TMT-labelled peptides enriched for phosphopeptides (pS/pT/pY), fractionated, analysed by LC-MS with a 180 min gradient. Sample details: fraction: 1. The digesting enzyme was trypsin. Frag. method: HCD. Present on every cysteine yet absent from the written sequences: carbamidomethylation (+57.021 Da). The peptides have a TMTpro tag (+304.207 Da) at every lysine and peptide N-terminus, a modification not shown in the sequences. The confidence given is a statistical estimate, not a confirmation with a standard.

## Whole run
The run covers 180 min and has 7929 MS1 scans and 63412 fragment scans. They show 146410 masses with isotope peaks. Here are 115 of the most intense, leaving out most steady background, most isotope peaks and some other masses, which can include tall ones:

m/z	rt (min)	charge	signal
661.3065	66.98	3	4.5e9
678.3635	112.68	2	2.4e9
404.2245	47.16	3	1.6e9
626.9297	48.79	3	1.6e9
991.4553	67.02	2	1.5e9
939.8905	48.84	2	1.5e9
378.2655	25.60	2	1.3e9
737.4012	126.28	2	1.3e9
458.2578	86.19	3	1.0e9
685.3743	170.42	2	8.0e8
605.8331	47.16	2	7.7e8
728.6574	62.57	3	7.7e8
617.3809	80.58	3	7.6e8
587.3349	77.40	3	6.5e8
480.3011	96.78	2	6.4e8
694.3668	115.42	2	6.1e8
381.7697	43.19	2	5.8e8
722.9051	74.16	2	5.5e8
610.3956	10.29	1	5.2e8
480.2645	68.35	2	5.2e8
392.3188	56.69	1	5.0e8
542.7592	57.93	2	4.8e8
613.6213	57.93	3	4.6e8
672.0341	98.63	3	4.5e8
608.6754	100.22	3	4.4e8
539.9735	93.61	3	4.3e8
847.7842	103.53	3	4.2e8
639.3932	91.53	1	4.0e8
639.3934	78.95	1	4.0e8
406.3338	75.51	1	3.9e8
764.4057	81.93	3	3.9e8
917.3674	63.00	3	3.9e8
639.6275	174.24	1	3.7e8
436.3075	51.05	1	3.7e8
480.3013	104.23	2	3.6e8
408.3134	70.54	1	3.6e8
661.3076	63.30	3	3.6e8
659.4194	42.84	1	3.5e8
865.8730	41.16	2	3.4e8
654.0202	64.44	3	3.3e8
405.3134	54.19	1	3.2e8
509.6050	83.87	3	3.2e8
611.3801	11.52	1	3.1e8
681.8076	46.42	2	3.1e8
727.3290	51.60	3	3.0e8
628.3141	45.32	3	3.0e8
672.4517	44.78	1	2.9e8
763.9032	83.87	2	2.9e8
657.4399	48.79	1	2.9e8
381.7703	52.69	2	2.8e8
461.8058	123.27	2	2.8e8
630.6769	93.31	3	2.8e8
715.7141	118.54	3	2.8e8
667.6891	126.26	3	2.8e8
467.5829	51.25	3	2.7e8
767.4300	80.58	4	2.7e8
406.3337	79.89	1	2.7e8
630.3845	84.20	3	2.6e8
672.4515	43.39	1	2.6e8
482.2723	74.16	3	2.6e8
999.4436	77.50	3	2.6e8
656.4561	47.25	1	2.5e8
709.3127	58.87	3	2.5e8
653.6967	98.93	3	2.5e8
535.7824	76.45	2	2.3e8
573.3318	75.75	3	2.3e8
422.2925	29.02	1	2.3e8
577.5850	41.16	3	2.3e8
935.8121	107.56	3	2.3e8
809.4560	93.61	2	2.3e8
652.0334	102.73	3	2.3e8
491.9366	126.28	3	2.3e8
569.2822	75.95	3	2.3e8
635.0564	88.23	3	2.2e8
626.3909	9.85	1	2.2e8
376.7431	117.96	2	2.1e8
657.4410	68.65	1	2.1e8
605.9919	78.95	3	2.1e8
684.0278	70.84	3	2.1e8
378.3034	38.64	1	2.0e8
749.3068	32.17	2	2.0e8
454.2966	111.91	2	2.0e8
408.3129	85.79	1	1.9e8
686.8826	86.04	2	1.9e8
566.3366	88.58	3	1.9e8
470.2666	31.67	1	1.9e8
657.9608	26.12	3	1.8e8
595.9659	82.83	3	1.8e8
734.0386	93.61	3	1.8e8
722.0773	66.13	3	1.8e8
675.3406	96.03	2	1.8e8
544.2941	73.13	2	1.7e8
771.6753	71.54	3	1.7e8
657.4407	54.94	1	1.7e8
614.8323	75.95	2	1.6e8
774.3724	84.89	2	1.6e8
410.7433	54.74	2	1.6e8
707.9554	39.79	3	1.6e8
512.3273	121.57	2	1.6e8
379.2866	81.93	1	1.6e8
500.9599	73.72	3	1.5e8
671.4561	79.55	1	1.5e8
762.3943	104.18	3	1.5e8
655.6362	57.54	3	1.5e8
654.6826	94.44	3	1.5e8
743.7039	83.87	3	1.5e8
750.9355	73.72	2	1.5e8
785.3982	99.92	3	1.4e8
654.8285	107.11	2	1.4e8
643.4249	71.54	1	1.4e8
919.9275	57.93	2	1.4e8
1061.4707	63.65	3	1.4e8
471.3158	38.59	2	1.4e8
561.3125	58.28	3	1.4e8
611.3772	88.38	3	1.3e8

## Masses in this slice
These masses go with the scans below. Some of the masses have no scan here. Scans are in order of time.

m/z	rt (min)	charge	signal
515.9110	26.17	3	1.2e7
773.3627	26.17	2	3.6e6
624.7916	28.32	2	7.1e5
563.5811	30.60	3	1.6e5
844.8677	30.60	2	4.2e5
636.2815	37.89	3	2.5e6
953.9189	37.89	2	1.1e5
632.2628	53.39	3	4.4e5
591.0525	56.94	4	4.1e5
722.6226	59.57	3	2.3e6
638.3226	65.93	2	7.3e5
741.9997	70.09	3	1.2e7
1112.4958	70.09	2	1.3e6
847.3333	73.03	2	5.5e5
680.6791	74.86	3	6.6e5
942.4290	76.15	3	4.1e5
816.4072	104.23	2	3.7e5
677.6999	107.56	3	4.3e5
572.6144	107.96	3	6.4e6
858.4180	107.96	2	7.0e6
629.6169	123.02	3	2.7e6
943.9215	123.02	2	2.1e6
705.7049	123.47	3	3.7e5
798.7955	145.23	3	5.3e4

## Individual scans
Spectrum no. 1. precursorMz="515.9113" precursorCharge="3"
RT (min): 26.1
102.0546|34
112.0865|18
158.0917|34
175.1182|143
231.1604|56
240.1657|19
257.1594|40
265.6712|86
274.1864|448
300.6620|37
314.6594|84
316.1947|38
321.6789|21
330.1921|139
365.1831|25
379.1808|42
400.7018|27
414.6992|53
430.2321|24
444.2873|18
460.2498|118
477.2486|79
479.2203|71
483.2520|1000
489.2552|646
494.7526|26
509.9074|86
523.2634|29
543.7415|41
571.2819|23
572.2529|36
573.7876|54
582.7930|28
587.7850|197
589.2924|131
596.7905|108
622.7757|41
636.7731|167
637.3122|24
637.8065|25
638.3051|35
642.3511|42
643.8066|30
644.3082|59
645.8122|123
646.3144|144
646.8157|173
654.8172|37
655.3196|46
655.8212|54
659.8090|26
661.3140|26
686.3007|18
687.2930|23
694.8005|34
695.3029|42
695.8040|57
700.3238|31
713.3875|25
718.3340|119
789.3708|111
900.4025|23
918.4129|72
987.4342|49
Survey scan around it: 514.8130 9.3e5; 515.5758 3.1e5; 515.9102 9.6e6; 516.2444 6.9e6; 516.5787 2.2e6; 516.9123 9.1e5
Possible sequences:
- RS(+79.97)EAEEGEVR	0.99
Interpreted peaks: 483.2520: precursor-98^3, 274.1864: y2, 587.7850: b8-98^2, 636.7731: b8^2, 175.1182: y1, 330.1921: b3-98^2, 589.2924: y5, 718.3340: y6, 460.2498: y4, 789.3708: y7, 509.9074: precursor-18^3, 265.6712: b2-98^2, 314.6594: b2^2, 918.4129: y8, 479.2203: b5^2, 231.1604: b1^2, 414.6992: b4^2, 987.4342: y9-98, 379.1808: b3^2, 543.7415: b6^2, 257.1594: y2-17, 572.2529: b7^2, 102.0546: immonium E, 158.0917: y1-17, 700.3238: y6-18, 523.2634: b7-98^2, 494.7526: b6-98^2, 637.3122: b9-98^2, 430.2321: b5-98^2, 571.2819: y5-18, 900.4025: y8-18, 686.3007: b9^2, 112.0865: immonium R-17

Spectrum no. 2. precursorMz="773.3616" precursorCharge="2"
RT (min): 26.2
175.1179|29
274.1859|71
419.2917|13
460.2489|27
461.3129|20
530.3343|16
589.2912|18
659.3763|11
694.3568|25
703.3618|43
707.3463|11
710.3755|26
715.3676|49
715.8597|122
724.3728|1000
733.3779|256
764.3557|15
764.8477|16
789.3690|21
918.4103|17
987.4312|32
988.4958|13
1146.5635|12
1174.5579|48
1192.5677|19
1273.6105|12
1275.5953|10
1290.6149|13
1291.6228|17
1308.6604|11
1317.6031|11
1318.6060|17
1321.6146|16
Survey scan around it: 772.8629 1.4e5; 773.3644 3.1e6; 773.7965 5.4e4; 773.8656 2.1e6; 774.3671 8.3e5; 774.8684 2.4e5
Same neutral mass as scan 1, at another charge and at about the same time. Shared peaks include that scan's y1, y2, y4, y5, y7 and y8.
Possible sequences:
- RS(+79.97)EAEEGEVR	0.99
Interpreted peaks: 724.3728: precursor-98^2, 274.1859: y2, 1174.5579: b8-98, 987.4312: y9-98, 175.1179: y1, 460.2489: y4, 789.3690: y7, 461.3129: b1, 589.2912: y5, 918.4103: y8, 530.3343: b2-98, 764.8477: precursor-17^2, 764.3557: precursor-18^2, 988.4958: b6-98, 659.3763: b3-98

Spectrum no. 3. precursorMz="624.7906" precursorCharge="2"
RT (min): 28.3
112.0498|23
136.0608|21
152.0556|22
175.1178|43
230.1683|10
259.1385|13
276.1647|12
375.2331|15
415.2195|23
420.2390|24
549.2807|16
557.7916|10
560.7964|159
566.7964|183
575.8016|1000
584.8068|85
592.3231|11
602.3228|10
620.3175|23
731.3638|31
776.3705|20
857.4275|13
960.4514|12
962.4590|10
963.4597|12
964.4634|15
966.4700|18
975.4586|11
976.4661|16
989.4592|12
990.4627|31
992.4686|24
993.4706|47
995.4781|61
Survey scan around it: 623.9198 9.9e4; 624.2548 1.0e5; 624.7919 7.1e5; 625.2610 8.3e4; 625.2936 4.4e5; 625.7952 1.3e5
Possible sequences:
- DEAS(+79.97)SVTR	0.45
- DEASS(+79.97)VTR	0.40
Interpreted peaks, assuming the first: 575.8016: precursor-98^2, 175.1178: y1, 731.3638: y7-98, 420.2390: b1, 620.3175: b3, 776.3705: b5-98, 549.2807: b2, 375.2331: y3, 259.1385: y2-17, 276.1647: y2, 592.3231: a3, 602.3228: y6-98

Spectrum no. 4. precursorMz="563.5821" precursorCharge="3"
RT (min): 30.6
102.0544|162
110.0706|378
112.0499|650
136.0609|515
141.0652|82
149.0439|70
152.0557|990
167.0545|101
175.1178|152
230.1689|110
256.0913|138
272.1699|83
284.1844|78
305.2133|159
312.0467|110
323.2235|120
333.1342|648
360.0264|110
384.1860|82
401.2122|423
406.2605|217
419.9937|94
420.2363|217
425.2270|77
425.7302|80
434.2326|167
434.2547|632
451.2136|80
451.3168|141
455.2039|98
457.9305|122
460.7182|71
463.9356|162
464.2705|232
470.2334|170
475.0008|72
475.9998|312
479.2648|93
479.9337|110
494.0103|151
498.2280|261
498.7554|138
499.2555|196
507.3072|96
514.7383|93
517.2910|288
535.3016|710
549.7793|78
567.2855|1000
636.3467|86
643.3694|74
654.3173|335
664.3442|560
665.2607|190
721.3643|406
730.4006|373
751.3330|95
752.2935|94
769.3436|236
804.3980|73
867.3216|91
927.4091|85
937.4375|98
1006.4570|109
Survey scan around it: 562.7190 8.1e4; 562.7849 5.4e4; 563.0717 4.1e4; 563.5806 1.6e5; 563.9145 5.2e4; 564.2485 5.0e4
Possible sequences:
- ETEGTDSPS(+79.97)PER	0.99
Interpreted peaks: 567.2855: y5-98, 535.3016: b2, 333.1342: y5^2, 434.2547: b1, 664.3442: b3, 401.2122: y3, 721.3643: b4, 654.3173: y6-98, 517.2910: b2-18, 769.3436: y7-98, 406.2605: a1, 665.2607: y5, 470.2334: y4-98, 102.0544: immonium E, 305.2133: intact tag, 175.1178: y1, 1006.4570: b7-18, 937.4375: b6, 507.3072: a2, 752.2935: y6, 867.3216: y7, 636.3467: a3, 927.4091: y9-98, 384.1860: y3-17, 804.3980: b5-18

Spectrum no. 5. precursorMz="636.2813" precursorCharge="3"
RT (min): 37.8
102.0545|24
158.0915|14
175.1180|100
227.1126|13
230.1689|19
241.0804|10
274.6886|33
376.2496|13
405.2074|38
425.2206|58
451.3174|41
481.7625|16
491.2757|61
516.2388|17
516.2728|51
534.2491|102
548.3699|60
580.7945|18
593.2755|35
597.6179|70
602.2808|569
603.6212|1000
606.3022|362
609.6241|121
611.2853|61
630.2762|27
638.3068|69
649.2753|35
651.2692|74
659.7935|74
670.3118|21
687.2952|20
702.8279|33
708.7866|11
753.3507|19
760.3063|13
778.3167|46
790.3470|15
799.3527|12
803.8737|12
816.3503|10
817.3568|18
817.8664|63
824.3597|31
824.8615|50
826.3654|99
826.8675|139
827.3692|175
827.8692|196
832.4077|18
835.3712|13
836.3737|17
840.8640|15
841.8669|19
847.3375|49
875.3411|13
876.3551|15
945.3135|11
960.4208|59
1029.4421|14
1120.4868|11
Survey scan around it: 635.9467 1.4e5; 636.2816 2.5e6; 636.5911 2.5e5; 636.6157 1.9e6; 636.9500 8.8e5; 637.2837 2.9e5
Possible sequences:
- ADDSRIS(+79.97)EDETER	0.99
Interpreted peaks: 603.6212: precursor-98^3, 602.2808: y10-98^2, 606.3022: b3, 534.2491: y4, 175.1180: y1, 659.7935: y11-98^2, 651.2692: y10^2, 638.3068: b9-98^2, 817.8664: b12-98^2, 491.2757: b2, 960.4208: y8-98, 425.2206: b5^2, 516.2728: b7-98^2, 847.3375: y7-98, 778.3167: y6, 405.2074: y3, 649.2753: y5, 702.8279: b10-98^2, 630.2762: precursor-18^3, 102.0545: immonium E, 687.2952: b9^2, 753.3507: b11-98^2, 832.4077: b5-17, 580.7945: b8-98^2, 516.2388: y4-18, 481.7625: b6^2, 158.0915: y1-17, 760.3063: y6-18, 376.2496: b1, 708.7866: y11^2, 945.3135: y7

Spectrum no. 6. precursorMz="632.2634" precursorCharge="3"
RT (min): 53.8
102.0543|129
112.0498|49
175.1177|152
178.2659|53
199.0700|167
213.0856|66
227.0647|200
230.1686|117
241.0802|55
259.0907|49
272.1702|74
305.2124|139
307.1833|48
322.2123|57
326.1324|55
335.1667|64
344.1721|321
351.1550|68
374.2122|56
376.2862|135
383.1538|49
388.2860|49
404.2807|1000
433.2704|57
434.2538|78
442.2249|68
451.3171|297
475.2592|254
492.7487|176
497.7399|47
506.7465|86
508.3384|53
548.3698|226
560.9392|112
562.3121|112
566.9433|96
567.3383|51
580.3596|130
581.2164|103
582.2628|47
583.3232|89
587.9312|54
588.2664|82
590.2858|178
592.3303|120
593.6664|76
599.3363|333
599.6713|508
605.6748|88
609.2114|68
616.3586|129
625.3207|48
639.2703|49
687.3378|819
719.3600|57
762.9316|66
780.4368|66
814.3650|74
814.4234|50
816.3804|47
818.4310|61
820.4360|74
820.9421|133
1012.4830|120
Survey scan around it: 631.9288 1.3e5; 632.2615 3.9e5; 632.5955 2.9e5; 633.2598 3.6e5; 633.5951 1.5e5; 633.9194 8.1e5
Possible sequences:
- VPDS(+79.97)ES(+79.97)EPDTAQR	0.95
Interpreted peaks: 404.2807: b1, 687.3378: y6, 344.1721: y6^2, 475.2592: y4, 590.2858: y5, 175.1177: y1, 305.2124: intact tag, 376.2862: a1, 102.0543: immonium E, 616.3586: b3, 335.1667: y6-18^2, 374.2122: y3, 814.4234: b5-98, 816.3804: y7

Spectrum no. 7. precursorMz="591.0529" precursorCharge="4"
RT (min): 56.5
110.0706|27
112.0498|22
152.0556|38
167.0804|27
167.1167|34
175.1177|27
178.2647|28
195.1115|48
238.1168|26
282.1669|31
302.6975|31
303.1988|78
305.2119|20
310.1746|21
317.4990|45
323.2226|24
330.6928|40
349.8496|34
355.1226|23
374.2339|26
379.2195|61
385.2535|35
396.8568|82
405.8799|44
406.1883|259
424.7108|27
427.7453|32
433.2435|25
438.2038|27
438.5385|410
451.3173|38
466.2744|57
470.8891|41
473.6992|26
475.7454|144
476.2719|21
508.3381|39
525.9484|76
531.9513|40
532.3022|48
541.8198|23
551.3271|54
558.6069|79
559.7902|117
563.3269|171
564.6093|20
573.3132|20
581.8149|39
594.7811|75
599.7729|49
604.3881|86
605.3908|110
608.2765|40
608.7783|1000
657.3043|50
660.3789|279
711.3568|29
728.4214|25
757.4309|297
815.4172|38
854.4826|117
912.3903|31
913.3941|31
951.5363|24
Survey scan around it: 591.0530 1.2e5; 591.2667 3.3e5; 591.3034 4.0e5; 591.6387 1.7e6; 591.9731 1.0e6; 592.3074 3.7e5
Possible sequences:
- RRS(+79.97)PS(+79.97)PAPPPPPPPPPPR	0.95
Interpreted peaks: 608.7783: b7^2, 438.5385: b8^3, 757.4309: y7, 660.3789: y6, 406.1883: b7^3, 563.3269: y5, 475.7454: b5-98^2, 559.7902: b7-98^2, 854.4826: y8, 379.2195: y7^2, 466.2744: y4, 657.3043: b8^2, 599.7729: b7-18^2, 195.1115: PP internal, 470.8891: b9^3, 330.6928: y6^2, 167.1167: PP-28 internal, 427.7453: y8^2, 282.1669: y5^2, 175.1177: y1, 951.5363: y9, 476.2719: y9^2, 305.2119: intact tag

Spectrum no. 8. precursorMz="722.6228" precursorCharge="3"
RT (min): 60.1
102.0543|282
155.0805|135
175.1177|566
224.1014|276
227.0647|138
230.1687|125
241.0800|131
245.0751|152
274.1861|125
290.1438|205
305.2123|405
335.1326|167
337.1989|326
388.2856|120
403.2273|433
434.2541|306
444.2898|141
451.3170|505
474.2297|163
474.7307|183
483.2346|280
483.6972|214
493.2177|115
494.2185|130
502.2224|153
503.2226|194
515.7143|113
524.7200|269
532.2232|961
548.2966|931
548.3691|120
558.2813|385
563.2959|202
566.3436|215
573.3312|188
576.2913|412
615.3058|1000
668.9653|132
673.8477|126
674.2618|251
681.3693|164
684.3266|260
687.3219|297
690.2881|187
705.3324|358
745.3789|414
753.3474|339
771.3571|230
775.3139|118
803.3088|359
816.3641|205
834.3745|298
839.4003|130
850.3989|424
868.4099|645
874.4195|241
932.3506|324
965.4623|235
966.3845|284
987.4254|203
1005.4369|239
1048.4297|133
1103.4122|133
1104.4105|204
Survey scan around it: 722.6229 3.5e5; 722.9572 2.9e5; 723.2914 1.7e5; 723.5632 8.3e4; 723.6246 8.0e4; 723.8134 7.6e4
Possible sequences:
- SS(+79.97)DEENGPPSS(+79.97)PDLDR	0.65
- S(+79.97)SDEENGPPSS(+79.97)PDLDR	0.30
Interpreted peaks, assuming the first: 615.3058: y5, 532.2232: y9^2, 868.4099: y8-98, 175.1177: y1, 403.2273: y3, 576.2913: b3-98, 305.2123: intact tag, 803.3088: b4, 705.3324: b4-98, 932.3506: b5, 834.3745: b5-98, 966.3845: y8, 102.0543: immonium E, 483.2346: y9-98^2, 684.3266: y6-98, 674.2618: b3, 1005.4369: b7-98, 965.4623: y9-98, 771.3571: y7-98, 483.6972: y8^2, 290.1438: y2, 245.0751: DE internal, 227.0647: DE-18 internal, 155.0805: GP internal, 1103.4122: b7, 775.3139: a4

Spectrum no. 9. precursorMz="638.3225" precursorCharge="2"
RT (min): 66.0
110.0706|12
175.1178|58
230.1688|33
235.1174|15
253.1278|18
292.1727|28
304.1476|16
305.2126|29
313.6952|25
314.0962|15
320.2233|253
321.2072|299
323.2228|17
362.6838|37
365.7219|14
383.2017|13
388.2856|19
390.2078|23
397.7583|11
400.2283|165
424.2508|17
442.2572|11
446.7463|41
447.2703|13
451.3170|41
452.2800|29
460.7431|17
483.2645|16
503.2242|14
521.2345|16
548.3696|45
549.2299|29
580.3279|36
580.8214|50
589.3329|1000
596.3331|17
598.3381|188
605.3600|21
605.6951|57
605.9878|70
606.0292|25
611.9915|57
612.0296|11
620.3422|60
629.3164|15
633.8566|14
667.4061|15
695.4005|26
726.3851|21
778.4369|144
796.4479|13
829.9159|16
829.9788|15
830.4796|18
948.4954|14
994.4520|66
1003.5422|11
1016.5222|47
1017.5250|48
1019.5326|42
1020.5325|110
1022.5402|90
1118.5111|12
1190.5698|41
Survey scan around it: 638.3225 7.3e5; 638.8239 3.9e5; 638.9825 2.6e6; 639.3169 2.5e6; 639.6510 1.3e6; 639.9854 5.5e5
Possible sequences:
- FSGVT(+79.97)PQR	0.99
Interpreted peaks: 589.3329: precursor-98^2, 400.2283: y3, 778.4369: b5-98, 175.1178: y1, 305.2126: intact tag, 452.2800: b1, 695.4005: b4, 726.3851: y7-98, 596.3331: b3, 483.2645: y4-98, 629.3164: precursor-18^2, 667.4061: a4, 383.2017: y3-17, 1003.5422: b7-98

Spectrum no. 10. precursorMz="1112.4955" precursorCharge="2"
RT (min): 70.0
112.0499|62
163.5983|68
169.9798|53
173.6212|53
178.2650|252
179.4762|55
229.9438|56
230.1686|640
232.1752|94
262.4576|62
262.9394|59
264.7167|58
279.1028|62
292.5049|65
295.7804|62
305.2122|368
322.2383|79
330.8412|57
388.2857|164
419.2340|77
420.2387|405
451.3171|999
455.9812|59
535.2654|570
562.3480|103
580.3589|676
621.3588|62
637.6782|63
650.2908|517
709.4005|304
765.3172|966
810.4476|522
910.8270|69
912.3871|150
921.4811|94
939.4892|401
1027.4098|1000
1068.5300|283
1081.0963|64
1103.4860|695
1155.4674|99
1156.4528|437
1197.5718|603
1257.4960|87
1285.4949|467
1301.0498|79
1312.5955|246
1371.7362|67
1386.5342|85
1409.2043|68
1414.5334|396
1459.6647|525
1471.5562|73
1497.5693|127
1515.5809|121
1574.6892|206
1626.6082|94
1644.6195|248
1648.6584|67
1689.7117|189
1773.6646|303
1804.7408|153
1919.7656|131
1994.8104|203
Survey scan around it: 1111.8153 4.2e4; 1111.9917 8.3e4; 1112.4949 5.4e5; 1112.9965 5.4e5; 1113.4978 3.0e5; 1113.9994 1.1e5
Possible sequences:
- DDDDFDEEETEEK	0.99
Interpreted peaks: 1027.4098: b6, 451.3171: y1, 765.3172: b4, 1103.4860: precursor-18^2, 580.3589: y2, 1197.5718: y7, 535.2654: b2, 1459.6647: y9, 810.4476: y4, 650.2908: b3, 1285.4949: b8, 1156.4528: b7, 420.2387: b1, 939.4892: y5, 1414.5334: b9, 305.2122: intact tag, 709.4005: y3, 1773.6646: b12, 1068.5300: y6, 1644.6195: b11, 1312.5955: y8, 1574.6892: y10, 1689.7117: y11, 1804.7408: y12, 912.3871: b5, 1497.5693: b10-18, 1515.5809: b10, 562.3480: y2-18, 1626.6082: b11-18, 921.4811: y5-18, 1257.4960: a8, 1386.5342: a9

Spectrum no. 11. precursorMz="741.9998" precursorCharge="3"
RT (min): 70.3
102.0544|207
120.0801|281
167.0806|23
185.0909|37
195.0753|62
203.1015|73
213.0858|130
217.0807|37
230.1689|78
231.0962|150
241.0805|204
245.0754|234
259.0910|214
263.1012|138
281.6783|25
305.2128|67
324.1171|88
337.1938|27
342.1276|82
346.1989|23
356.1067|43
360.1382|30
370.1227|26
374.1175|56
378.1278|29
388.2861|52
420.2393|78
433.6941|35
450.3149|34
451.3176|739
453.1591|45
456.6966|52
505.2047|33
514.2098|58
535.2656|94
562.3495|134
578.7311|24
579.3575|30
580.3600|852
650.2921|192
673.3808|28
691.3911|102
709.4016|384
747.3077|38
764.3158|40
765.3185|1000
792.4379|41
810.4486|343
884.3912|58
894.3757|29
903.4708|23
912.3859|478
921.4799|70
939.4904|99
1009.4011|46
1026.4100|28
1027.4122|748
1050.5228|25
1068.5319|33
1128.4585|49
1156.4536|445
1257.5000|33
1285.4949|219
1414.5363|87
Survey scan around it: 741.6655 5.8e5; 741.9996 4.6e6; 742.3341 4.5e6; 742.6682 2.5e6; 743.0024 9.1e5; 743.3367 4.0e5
Same neutral mass as scan 10, in a different charge state and at about the same time. Shared peaks include scan 10's b8, b9, y1, y2, y3, y4, y5 and y6.
Possible sequences:
- DDDDFDEEETEEK	0.99
Interpreted peaks: 765.3185: b4, 580.3600: y2, 1027.4122: b6, 451.3176: y1, 912.3859: b5, 1156.4536: b7, 709.4016: y3, 810.4486: y4, 120.0801: immonium F, 245.0754: DE internal, 1285.4949: b8, 259.0910: EE internal, 102.0544: immonium E, 241.0805: EE-18 internal, 650.2921: b3, 231.0962: ET internal, 263.1012: DF internal, 562.3495: y2-18, 213.0858: ET-18 internal, 691.3911: y3-18, 939.4904: y5, 535.2656: b2, 1414.5363: b9, 342.1276: EET-18 internal, 420.2393: b1, 203.1015: ET-28 internal, 921.4799: y5-18, 305.2128: intact tag, 884.3912: a5, 374.1175: DEE internal, 1128.4585: a7, 1009.4011: b6-18, 356.1067: DEE-18 internal, 792.4379: y4-18, 747.3077: b4-18, 217.0807: DE-28 internal, 1257.5000: a8, 1068.5319: y6, 360.1382: EET internal, 894.3757: b5-18, 378.1278: DDF internal, 1050.5228: y6-18, 281.6783: y2-18^2, 346.1989: y3-18^2

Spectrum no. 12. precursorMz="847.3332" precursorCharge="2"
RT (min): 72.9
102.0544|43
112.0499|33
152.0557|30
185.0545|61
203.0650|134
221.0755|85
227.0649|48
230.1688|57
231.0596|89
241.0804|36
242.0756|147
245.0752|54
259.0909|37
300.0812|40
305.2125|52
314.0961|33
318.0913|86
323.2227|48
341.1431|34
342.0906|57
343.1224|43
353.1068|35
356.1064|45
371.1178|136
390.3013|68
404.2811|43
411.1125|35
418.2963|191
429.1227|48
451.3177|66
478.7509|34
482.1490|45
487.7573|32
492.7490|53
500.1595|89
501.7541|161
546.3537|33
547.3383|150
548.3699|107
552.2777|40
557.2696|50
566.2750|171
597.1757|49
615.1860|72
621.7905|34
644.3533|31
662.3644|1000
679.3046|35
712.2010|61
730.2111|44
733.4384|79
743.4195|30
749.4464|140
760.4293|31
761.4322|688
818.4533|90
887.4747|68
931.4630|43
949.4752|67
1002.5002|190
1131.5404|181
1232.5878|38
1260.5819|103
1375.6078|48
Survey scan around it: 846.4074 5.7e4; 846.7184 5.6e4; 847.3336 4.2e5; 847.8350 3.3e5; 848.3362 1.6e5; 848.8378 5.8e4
Possible sequences:
- IEDVGS(+79.97)DEEDDS	0.99
Interpreted peaks: 662.3644: b3, 761.4322: b4, 418.2963: b1, 1002.5002: b7-98, 1131.5404: b8-98, 547.3383: b2, 203.0650: y2-18, 1260.5819: b9-98, 818.4533: b5, 231.0596: DD internal, 318.0913: y3-18, 221.0755: y2, 733.4384: a4, 887.4747: b6-98, 390.3013: a1, 245.0752: ED internal, 305.2125: intact tag, 1375.6078: b10-98, 227.0649: ED-18 internal, 102.0544: immonium E, 259.0909: EE internal, 241.0804: EE-18 internal, 644.3533: b3-18, 743.4195: b4-18

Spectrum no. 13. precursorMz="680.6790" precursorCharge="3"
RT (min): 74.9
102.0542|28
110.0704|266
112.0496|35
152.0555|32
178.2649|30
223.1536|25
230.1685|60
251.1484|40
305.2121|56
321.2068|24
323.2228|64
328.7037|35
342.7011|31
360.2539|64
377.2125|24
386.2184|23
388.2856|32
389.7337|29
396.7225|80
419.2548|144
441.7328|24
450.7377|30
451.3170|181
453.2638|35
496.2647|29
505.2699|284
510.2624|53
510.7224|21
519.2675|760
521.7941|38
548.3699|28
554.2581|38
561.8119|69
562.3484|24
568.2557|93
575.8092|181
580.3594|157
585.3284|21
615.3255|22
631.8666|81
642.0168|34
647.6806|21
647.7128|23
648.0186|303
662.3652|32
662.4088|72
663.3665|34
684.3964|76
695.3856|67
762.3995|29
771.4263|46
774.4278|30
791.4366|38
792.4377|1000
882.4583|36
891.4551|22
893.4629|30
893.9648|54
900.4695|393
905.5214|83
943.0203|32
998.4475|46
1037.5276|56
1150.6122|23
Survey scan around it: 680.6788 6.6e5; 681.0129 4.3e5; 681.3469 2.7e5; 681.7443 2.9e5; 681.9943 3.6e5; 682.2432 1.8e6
Possible sequences:
- NPS(+79.97)VSEHLPDEK	0.90
- NPSVS(+79.97)EHLPDEK	0.05
Interpreted peaks, assuming the first: 792.4377: y4, 519.2675: b7-98^2, 900.4695: b6-98, 648.0186: precursor-98^3, 110.0704: immonium H, 575.8092: b8-98^2, 451.3170: y1, 580.3594: y2, 419.2548: b1, 568.2557: b7^2, 905.5214: y5, 396.7225: y4^2, 684.3964: b4-98, 695.3856: y3, 305.2121: intact tag, 1037.5276: b7-98, 771.4263: b5-98, 998.4475: b6, 251.1484: HL internal, 521.7941: y6^2, 453.2638: y5^2, 774.4278: y4-18, 762.3995: y11-98^2, 102.0542: immonium E, 223.1536: HL-28 internal, 562.3484: y2-18, 1150.6122: b8-98, 585.3284: b3-98

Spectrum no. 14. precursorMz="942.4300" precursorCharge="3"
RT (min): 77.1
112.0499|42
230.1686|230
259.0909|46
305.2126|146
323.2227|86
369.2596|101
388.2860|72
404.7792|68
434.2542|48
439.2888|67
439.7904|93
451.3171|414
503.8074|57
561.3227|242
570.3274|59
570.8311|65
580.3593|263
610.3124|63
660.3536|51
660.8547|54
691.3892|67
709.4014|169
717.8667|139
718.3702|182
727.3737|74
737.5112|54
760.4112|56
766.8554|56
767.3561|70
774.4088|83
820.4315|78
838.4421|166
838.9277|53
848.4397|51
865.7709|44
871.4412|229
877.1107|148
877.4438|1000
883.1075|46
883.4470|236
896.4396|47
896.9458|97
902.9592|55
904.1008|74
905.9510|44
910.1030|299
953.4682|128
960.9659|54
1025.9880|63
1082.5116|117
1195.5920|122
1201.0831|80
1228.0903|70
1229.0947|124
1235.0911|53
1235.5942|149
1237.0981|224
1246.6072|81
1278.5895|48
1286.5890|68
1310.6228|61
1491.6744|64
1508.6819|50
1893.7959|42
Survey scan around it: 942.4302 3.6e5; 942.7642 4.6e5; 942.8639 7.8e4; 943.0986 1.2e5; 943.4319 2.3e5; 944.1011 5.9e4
Possible sequences:
- KAS(+79.97)EDES(+79.97)DLEDEEEK	0.99
Interpreted peaks: 451.3171: y1, 580.3593: y2, 561.3227: b5-98^2, 709.4014: y3, 838.4421: y4, 305.2126: intact tag, 953.4682: y5, 1195.5920: y7, 1082.5116: y6, 369.2596: b1^2, 820.4315: y4-18, 767.3561: b8-98^2+i, 404.7792: b2^2, 691.3892: y3-18, 439.2888: b3-98^2, 610.3124: b5^2, 1310.6228: y8, 503.8074: b4-98^2, 766.8554: b8-98^2, 737.5112: b1, 1508.6819: y10-98

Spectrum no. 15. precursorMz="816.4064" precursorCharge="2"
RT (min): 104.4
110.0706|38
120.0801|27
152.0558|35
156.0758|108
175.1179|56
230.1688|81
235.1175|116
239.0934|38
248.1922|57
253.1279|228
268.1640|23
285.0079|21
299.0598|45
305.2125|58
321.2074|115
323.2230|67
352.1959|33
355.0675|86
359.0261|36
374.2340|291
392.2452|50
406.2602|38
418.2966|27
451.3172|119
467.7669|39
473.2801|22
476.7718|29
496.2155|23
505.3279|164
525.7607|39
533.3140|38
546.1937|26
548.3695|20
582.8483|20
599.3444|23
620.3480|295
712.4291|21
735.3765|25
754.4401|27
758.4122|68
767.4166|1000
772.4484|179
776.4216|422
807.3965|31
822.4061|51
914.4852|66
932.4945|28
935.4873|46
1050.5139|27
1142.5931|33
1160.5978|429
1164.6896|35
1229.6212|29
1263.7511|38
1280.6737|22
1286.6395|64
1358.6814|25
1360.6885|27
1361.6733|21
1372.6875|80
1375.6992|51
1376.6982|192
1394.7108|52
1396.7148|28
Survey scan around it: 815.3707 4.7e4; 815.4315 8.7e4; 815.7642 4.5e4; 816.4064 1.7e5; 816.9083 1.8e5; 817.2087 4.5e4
Possible sequences:
- S(+79.97)PQLSDFGLQR	0.99
Interpreted peaks: 767.4166: precursor-98^2, 1160.5978: y10, 620.3480: y5, 914.4852: b6-98, 305.2125: intact tag, 175.1179: y1, 822.4061: y7, 935.4873: y8, 1142.5931: y10-18, 807.3965: precursor-18^2, 120.0801: immonium F, 735.3765: y6, 599.3444: b3-98, 473.2801: y4, 712.4291: b4-98

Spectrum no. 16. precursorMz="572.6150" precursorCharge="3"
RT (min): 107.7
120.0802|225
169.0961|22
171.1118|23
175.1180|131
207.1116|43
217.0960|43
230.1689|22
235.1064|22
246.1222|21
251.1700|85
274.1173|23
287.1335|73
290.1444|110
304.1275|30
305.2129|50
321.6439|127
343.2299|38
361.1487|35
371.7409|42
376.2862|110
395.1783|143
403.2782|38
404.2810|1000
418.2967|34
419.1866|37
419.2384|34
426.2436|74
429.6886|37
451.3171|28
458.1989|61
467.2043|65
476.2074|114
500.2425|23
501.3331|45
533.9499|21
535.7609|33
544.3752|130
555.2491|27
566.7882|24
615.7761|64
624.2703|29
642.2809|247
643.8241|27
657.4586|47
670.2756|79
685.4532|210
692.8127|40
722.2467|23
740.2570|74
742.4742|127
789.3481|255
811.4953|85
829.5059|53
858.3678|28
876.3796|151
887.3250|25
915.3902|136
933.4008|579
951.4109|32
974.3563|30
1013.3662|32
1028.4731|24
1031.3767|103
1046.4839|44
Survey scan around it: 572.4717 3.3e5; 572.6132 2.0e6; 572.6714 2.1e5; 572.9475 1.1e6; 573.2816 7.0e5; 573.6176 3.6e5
Possible sequences:
- VPAIGSFS(+79.97)PGEDR	0.98
Interpreted peaks: 404.2810: b1, 933.4008: y9-98, 789.3481: y7-98, 642.2809: y6-98, 120.0802: immonium F, 685.4532: b4, 876.3796: y8-98, 395.1783: y7-98^2, 175.1180: y1, 544.3752: a3, 742.4742: b5, 321.6439: y6-98^2, 476.2074: y4, 290.1444: y2, 376.2862: a1, 1031.3767: y9, 811.4953: b6-18, 740.2570: y6, 287.1335: y5^2, 467.2043: y9-98^2, 458.1989: y4-18, 829.5059: b6, 305.2129: intact tag, 657.4586: a4, 501.3331: b2, 1046.4839: y10-98, 217.0960: SF-18 internal, 207.1116: SF-28 internal, 419.1866: y3, 1013.3662: y9-18, 974.3563: y8, 555.2491: y5-18, 887.3250: y7, 171.1118: IG internal, 722.2467: y6-18, 169.0961: PA internal, 235.1064: SF internal

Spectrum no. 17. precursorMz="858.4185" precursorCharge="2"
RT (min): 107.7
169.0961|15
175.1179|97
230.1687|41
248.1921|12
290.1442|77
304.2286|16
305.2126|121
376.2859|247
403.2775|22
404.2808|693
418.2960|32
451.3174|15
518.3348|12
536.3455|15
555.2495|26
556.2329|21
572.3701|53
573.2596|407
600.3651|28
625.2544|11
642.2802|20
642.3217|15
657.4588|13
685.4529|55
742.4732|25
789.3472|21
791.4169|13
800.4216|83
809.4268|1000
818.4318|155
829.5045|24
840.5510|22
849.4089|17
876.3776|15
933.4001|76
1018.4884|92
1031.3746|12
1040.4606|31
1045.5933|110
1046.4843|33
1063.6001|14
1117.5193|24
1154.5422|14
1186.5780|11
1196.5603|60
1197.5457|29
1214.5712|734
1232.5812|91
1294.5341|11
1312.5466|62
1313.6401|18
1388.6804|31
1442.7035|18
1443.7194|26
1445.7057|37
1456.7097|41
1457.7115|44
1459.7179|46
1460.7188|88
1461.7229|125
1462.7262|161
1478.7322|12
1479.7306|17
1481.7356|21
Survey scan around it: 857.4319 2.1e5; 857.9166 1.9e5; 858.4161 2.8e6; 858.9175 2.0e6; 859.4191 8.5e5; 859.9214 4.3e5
Same neutral mass as scan 16, at another charge and at about the same time. The peaks in common include that scan's b1, b4, b5, b6, y1, y2 and y9.
Possible sequences:
- VPAIGSFS(+79.97)PGEDR	0.99
Interpreted peaks: 809.4268: precursor-98^2, 1214.5712: y12-98, 404.2808: b1, 573.2596: y5, 376.2859: a1, 305.2126: intact tag, 1045.5933: b8-98, 175.1179: y1, 290.1442: y2, 933.4001: y9-98, 1312.5466: y12, 685.4529: b4, 572.3701: b3, 1046.4843: y10-98, 555.2495: y5-18, 742.4732: b5, 829.5045: b6, 1117.5193: y11-98, 556.2329: y5-17, 789.3472: y7-98, 642.2802: y6-98, 849.4089: precursor-18^2, 169.0961: PA internal, 876.3776: y8-98, 657.4588: a4, 1031.3746: y9, 1294.5341: y12-18

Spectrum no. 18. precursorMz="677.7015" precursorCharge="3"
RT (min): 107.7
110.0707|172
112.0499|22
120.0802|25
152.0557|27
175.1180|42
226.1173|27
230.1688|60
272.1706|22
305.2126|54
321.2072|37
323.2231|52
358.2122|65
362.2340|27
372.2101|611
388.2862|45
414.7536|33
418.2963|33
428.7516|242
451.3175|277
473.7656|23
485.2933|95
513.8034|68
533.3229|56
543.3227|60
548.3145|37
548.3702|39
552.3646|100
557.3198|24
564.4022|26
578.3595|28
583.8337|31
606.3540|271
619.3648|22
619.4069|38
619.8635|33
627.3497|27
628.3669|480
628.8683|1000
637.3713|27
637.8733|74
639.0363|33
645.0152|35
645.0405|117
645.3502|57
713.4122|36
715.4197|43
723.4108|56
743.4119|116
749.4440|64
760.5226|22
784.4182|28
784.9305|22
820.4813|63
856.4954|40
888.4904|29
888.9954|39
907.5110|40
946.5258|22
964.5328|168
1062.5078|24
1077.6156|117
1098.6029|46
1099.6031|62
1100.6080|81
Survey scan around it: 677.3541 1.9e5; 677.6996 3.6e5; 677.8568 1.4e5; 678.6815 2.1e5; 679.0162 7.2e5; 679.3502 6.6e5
Possible sequences:
- GPFHILGSAS(+79.97)QTK	0.85
- GPFHILGS(+79.97)ASQTK	0.10
Interpreted peaks, assuming the first: 372.2101: b4^2, 451.3175: y1, 606.3540: b3, 428.7516: b5^2, 110.0707: immonium H, 964.5328: y7-98, 1077.6156: y8-98, 645.0405: precursor-98^3, 743.4119: b4, 552.3646: y2, 485.2933: b6^2, 513.8034: b7^2, 749.4440: y4-98, 820.4813: y5-98, 305.2126: intact tag, 715.4197: a4, 907.5110: y6-98, 856.4954: b5, 548.3145: b8-18^2, 583.8337: b9-18^2, 578.3595: a3, 627.3497: b10-98^2, 362.2340: b1, 120.0802: immonium F, 1062.5078: y7, 557.3198: b8^2

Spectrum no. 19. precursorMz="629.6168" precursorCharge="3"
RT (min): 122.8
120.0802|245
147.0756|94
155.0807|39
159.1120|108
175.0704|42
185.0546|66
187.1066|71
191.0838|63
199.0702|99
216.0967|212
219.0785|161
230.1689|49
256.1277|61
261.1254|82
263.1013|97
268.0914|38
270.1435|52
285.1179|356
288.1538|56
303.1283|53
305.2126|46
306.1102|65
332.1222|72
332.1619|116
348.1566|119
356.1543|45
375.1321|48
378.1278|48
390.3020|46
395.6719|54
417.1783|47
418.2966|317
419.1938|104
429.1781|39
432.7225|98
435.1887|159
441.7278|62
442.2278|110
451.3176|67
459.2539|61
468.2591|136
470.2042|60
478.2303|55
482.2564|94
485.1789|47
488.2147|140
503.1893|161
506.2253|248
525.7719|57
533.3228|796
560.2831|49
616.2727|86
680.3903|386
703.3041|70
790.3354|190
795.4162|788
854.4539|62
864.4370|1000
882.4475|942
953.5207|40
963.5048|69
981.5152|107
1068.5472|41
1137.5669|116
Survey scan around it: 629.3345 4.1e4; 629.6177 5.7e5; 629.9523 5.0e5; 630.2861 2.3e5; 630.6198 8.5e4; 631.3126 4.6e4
Possible sequences:
- IDFDSVSSIM(+15.99)ASS(+79.97)Q	0.70
- IDFDSVSSIM(+15.99)AS(+79.97)SQ	0.15
- IDFDSVSS(+79.97)IM(+15.99)ASSQ	0.05
Interpreted peaks, assuming the first: 864.4370: b5-18, 882.4475: b5, 533.3228: b2, 795.4162: b4, 680.3903: b3, 418.2966: b1, 120.0802: immonium F, 216.0967: y2-98, 219.0785: M(+15.99)A internal, 435.1887: SSIM(+15.99) internal, 348.1566: SIM(+15.99) internal, 1137.5669: b8-18, 332.1619: IM(+15.99)A internal, 159.1120: SV-28 internal, 981.5152: b6, 419.1938: SIM(+15.99)A internal, 263.1013: DF internal, 147.0756: y1, 261.1254: IM(+15.99) internal, 187.1066: SV internal, 963.5048: b6-18, 306.1102: M(+15.99)AS internal, 191.0838: M(+15.99)A-28 internal, 854.4539: a5, 288.1538: SSI internal, 303.1283: y3-98, 270.1435: SSI-18 internal, 378.1278: DFD internal, 390.3020: a1, 305.2126: intact tag, 175.0704: SS internal, 1068.5472: b7, 953.5207: a6

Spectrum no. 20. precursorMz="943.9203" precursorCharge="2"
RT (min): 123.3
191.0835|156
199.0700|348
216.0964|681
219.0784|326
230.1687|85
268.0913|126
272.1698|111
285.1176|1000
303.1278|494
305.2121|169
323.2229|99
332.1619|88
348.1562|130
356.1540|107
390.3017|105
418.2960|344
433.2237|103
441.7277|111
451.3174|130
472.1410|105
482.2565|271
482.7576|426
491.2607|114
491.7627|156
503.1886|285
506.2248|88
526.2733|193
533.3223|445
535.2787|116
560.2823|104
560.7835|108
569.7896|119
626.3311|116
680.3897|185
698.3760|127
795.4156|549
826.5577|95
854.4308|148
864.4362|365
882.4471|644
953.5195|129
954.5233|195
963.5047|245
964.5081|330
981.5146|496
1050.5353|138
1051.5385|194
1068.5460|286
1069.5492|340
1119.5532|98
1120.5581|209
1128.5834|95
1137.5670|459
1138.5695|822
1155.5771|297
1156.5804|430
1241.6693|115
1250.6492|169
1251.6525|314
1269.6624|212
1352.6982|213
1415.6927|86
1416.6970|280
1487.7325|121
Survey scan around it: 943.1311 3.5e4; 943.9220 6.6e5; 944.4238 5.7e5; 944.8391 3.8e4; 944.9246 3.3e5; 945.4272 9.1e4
Possible sequences:
- IDFDSVSSIM(+15.99)ASS(+79.97)Q	0.95
Interpreted peaks: 216.0964: y2-98, 882.4471: b5, 795.4156: b4, 981.5146: b6, 303.1278: y3-98, 1137.5670: b8-18, 533.3223: b2, 864.4362: b5-18, 418.2960: b1, 1069.5492: b7+i, 1155.5771: b8, 1068.5460: b7, 963.5047: b6-18, 680.3897: b3, 305.2121: intact tag, 1250.6492: b9-18, 1050.5353: b7-18, 348.1562: SIM(+15.99) internal, 953.5195: a6, 472.1410: y4, 390.3017: a1, 332.1619: IM(+15.99)A internal, 1415.6927: b10

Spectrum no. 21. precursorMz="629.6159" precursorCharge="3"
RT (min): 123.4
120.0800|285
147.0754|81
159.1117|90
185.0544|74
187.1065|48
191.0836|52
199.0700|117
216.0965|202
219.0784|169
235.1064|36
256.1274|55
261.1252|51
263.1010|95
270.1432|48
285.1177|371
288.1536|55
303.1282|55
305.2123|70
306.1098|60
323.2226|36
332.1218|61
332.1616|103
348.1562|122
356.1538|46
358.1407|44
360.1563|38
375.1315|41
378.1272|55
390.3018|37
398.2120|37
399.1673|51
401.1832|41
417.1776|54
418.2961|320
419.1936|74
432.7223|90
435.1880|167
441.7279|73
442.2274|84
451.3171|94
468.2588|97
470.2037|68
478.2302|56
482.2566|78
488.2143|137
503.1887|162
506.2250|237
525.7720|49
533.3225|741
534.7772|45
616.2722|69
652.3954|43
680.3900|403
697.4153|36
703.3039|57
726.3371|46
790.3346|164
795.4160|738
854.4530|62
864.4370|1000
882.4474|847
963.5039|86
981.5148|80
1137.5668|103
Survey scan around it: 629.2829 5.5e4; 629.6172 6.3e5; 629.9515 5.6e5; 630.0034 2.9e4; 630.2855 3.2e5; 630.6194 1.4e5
The same neutral mass as scan 20, in a different charge state and at about the same time. Recurring here: that scan's b1, b2, b3, b4, b5 and b6.
Possible sequences:
- IDFDSVSSIM(+15.99)ASS(+79.97)Q	0.75
- IDFDSVSSIM(+15.99)AS(+79.97)SQ	0.10
Interpreted peaks, assuming the first: 864.4370: b5-18, 882.4474: b5, 533.3225: b2, 795.4160: b4, 680.3900: b3, 418.2961: b1, 120.0800: immonium F, 216.0965: y2-98, 219.0784: M(+15.99)A internal, 435.1880: SSIM(+15.99) internal, 348.1562: SIM(+15.99) internal, 1137.5668: b8-18, 332.1616: IM(+15.99)A internal, 263.1010: DF internal, 159.1117: SV-28 internal, 963.5039: b6-18, 147.0754: y1, 981.5148: b6, 419.1936: SIM(+15.99)A internal, 305.2123: intact tag, 854.4530: a5, 306.1098: M(+15.99)AS internal, 378.1272: DFD internal, 288.1536: SSI internal, 303.1282: y3-98, 191.0836: M(+15.99)A-28 internal, 261.1252: IM(+15.99) internal, 270.1432: SSI-18 internal, 187.1065: SV internal, 652.3954: a3, 390.3018: a1, 235.1064: DF-28 internal

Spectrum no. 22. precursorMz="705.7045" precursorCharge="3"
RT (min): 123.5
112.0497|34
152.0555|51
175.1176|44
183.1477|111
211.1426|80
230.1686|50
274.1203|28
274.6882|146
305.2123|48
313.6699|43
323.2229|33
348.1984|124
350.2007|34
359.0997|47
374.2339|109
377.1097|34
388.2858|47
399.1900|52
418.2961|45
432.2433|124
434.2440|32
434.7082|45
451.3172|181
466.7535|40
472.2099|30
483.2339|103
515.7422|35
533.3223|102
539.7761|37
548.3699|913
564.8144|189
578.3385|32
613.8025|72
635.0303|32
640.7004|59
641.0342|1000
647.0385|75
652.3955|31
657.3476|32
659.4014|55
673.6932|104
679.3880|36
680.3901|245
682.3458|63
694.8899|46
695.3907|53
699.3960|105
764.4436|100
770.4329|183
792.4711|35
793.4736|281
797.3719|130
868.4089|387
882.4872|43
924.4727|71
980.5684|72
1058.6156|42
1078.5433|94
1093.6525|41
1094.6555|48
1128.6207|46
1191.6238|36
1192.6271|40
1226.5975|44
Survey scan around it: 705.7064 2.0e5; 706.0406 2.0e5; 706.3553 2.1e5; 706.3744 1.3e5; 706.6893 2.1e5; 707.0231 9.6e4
Possible sequences:
- S(+79.97)PLDAPLLCSEPK	0.99
Interpreted peaks: 548.3699: y2, 868.4089: b5, 770.4329: b5-98, 451.3172: y1, 274.6882: y2^2, 797.3719: b4, 699.3960: b4-98, 764.4436: y4, 1078.5433: b7, 980.5684: b7-98, 924.4727: y5, 682.3458: b3, 659.4014: y3-18, 305.2123: intact tag, 1094.6555: b8-98+i, 359.0997: CSE-18 internal, 1093.6525: b8-98, 1192.6271: b8+i, 1191.6238: b8, 377.1097: CSE internal, 472.2099: b1

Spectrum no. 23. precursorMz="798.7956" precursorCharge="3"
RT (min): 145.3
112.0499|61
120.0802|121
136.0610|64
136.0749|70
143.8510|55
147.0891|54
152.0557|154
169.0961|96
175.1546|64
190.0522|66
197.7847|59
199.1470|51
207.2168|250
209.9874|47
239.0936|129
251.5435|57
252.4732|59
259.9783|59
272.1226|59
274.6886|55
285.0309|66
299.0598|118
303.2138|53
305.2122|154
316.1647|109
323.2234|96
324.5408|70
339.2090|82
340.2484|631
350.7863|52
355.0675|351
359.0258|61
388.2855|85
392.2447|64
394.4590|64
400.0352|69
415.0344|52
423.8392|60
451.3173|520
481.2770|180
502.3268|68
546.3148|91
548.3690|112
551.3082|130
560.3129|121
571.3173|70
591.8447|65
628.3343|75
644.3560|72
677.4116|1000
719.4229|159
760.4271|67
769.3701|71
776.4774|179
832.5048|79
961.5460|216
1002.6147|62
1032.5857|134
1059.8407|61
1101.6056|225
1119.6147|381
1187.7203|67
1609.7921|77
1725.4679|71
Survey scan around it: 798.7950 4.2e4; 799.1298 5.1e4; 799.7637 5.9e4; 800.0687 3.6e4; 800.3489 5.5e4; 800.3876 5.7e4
Possible sequences:
- VSVQ(+0.98)LEASPAFLAVPEK	0.95
Interpreted peaks: 677.4116: y3, 451.3173: y1, 1119.6147: b8, 1101.6056: b8-18, 961.5460: b6, 776.4774: y4, 719.4229: b4, 305.2122: intact tag, 1032.5857: b7, 120.0802: immonium F, 316.1647: PAF internal, 339.2090: y3^2, 832.5048: b5

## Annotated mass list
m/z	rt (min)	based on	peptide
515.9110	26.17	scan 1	RS(+79.97)EAEEGEVR
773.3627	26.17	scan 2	RS(+79.97)EAEEGEVR
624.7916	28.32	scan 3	DEAS(+79.97)SVTR (site uncertain)
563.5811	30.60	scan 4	ETEGTDSPS(+79.97)PER
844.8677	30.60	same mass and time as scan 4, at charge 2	ETEGTDSPS(+79.97)PER
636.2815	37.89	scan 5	ADDSRIS(+79.97)EDETER
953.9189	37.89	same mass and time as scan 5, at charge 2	ADDSRIS(+79.97)EDETER
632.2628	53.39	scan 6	VPDS(+79.97)ES(+79.97)EPDTAQR
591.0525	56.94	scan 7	RRS(+79.97)PS(+79.97)PAPPPPPPPPPPR
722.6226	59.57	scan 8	SS(+79.97)DEENGPPSS(+79.97)PDLDR (site uncertain)
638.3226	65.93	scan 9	FSGVT(+79.97)PQR
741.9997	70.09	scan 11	DDDDFDEEETEEK
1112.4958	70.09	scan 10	DDDDFDEEETEEK
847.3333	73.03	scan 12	IEDVGS(+79.97)DEEDDS
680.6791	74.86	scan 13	NPS(+79.97)VSEHLPDEK (site uncertain)
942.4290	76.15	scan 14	KAS(+79.97)EDES(+79.97)DLEDEEEK
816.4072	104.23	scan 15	S(+79.97)PQLSDFGLQR
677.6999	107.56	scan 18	GPFHILGSAS(+79.97)QTK (site uncertain)
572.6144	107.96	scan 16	VPAIGSFS(+79.97)PGEDR
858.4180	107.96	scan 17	VPAIGSFS(+79.97)PGEDR
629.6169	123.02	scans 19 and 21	IDFDSVSSIM(+15.99)ASS(+79.97)Q (site uncertain)
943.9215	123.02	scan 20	IDFDSVSSIM(+15.99)ASS(+79.97)Q
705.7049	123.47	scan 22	S(+79.97)PLDAPLLCSEPK
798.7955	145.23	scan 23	VSVQ(+0.98)LEASPAFLAVPEK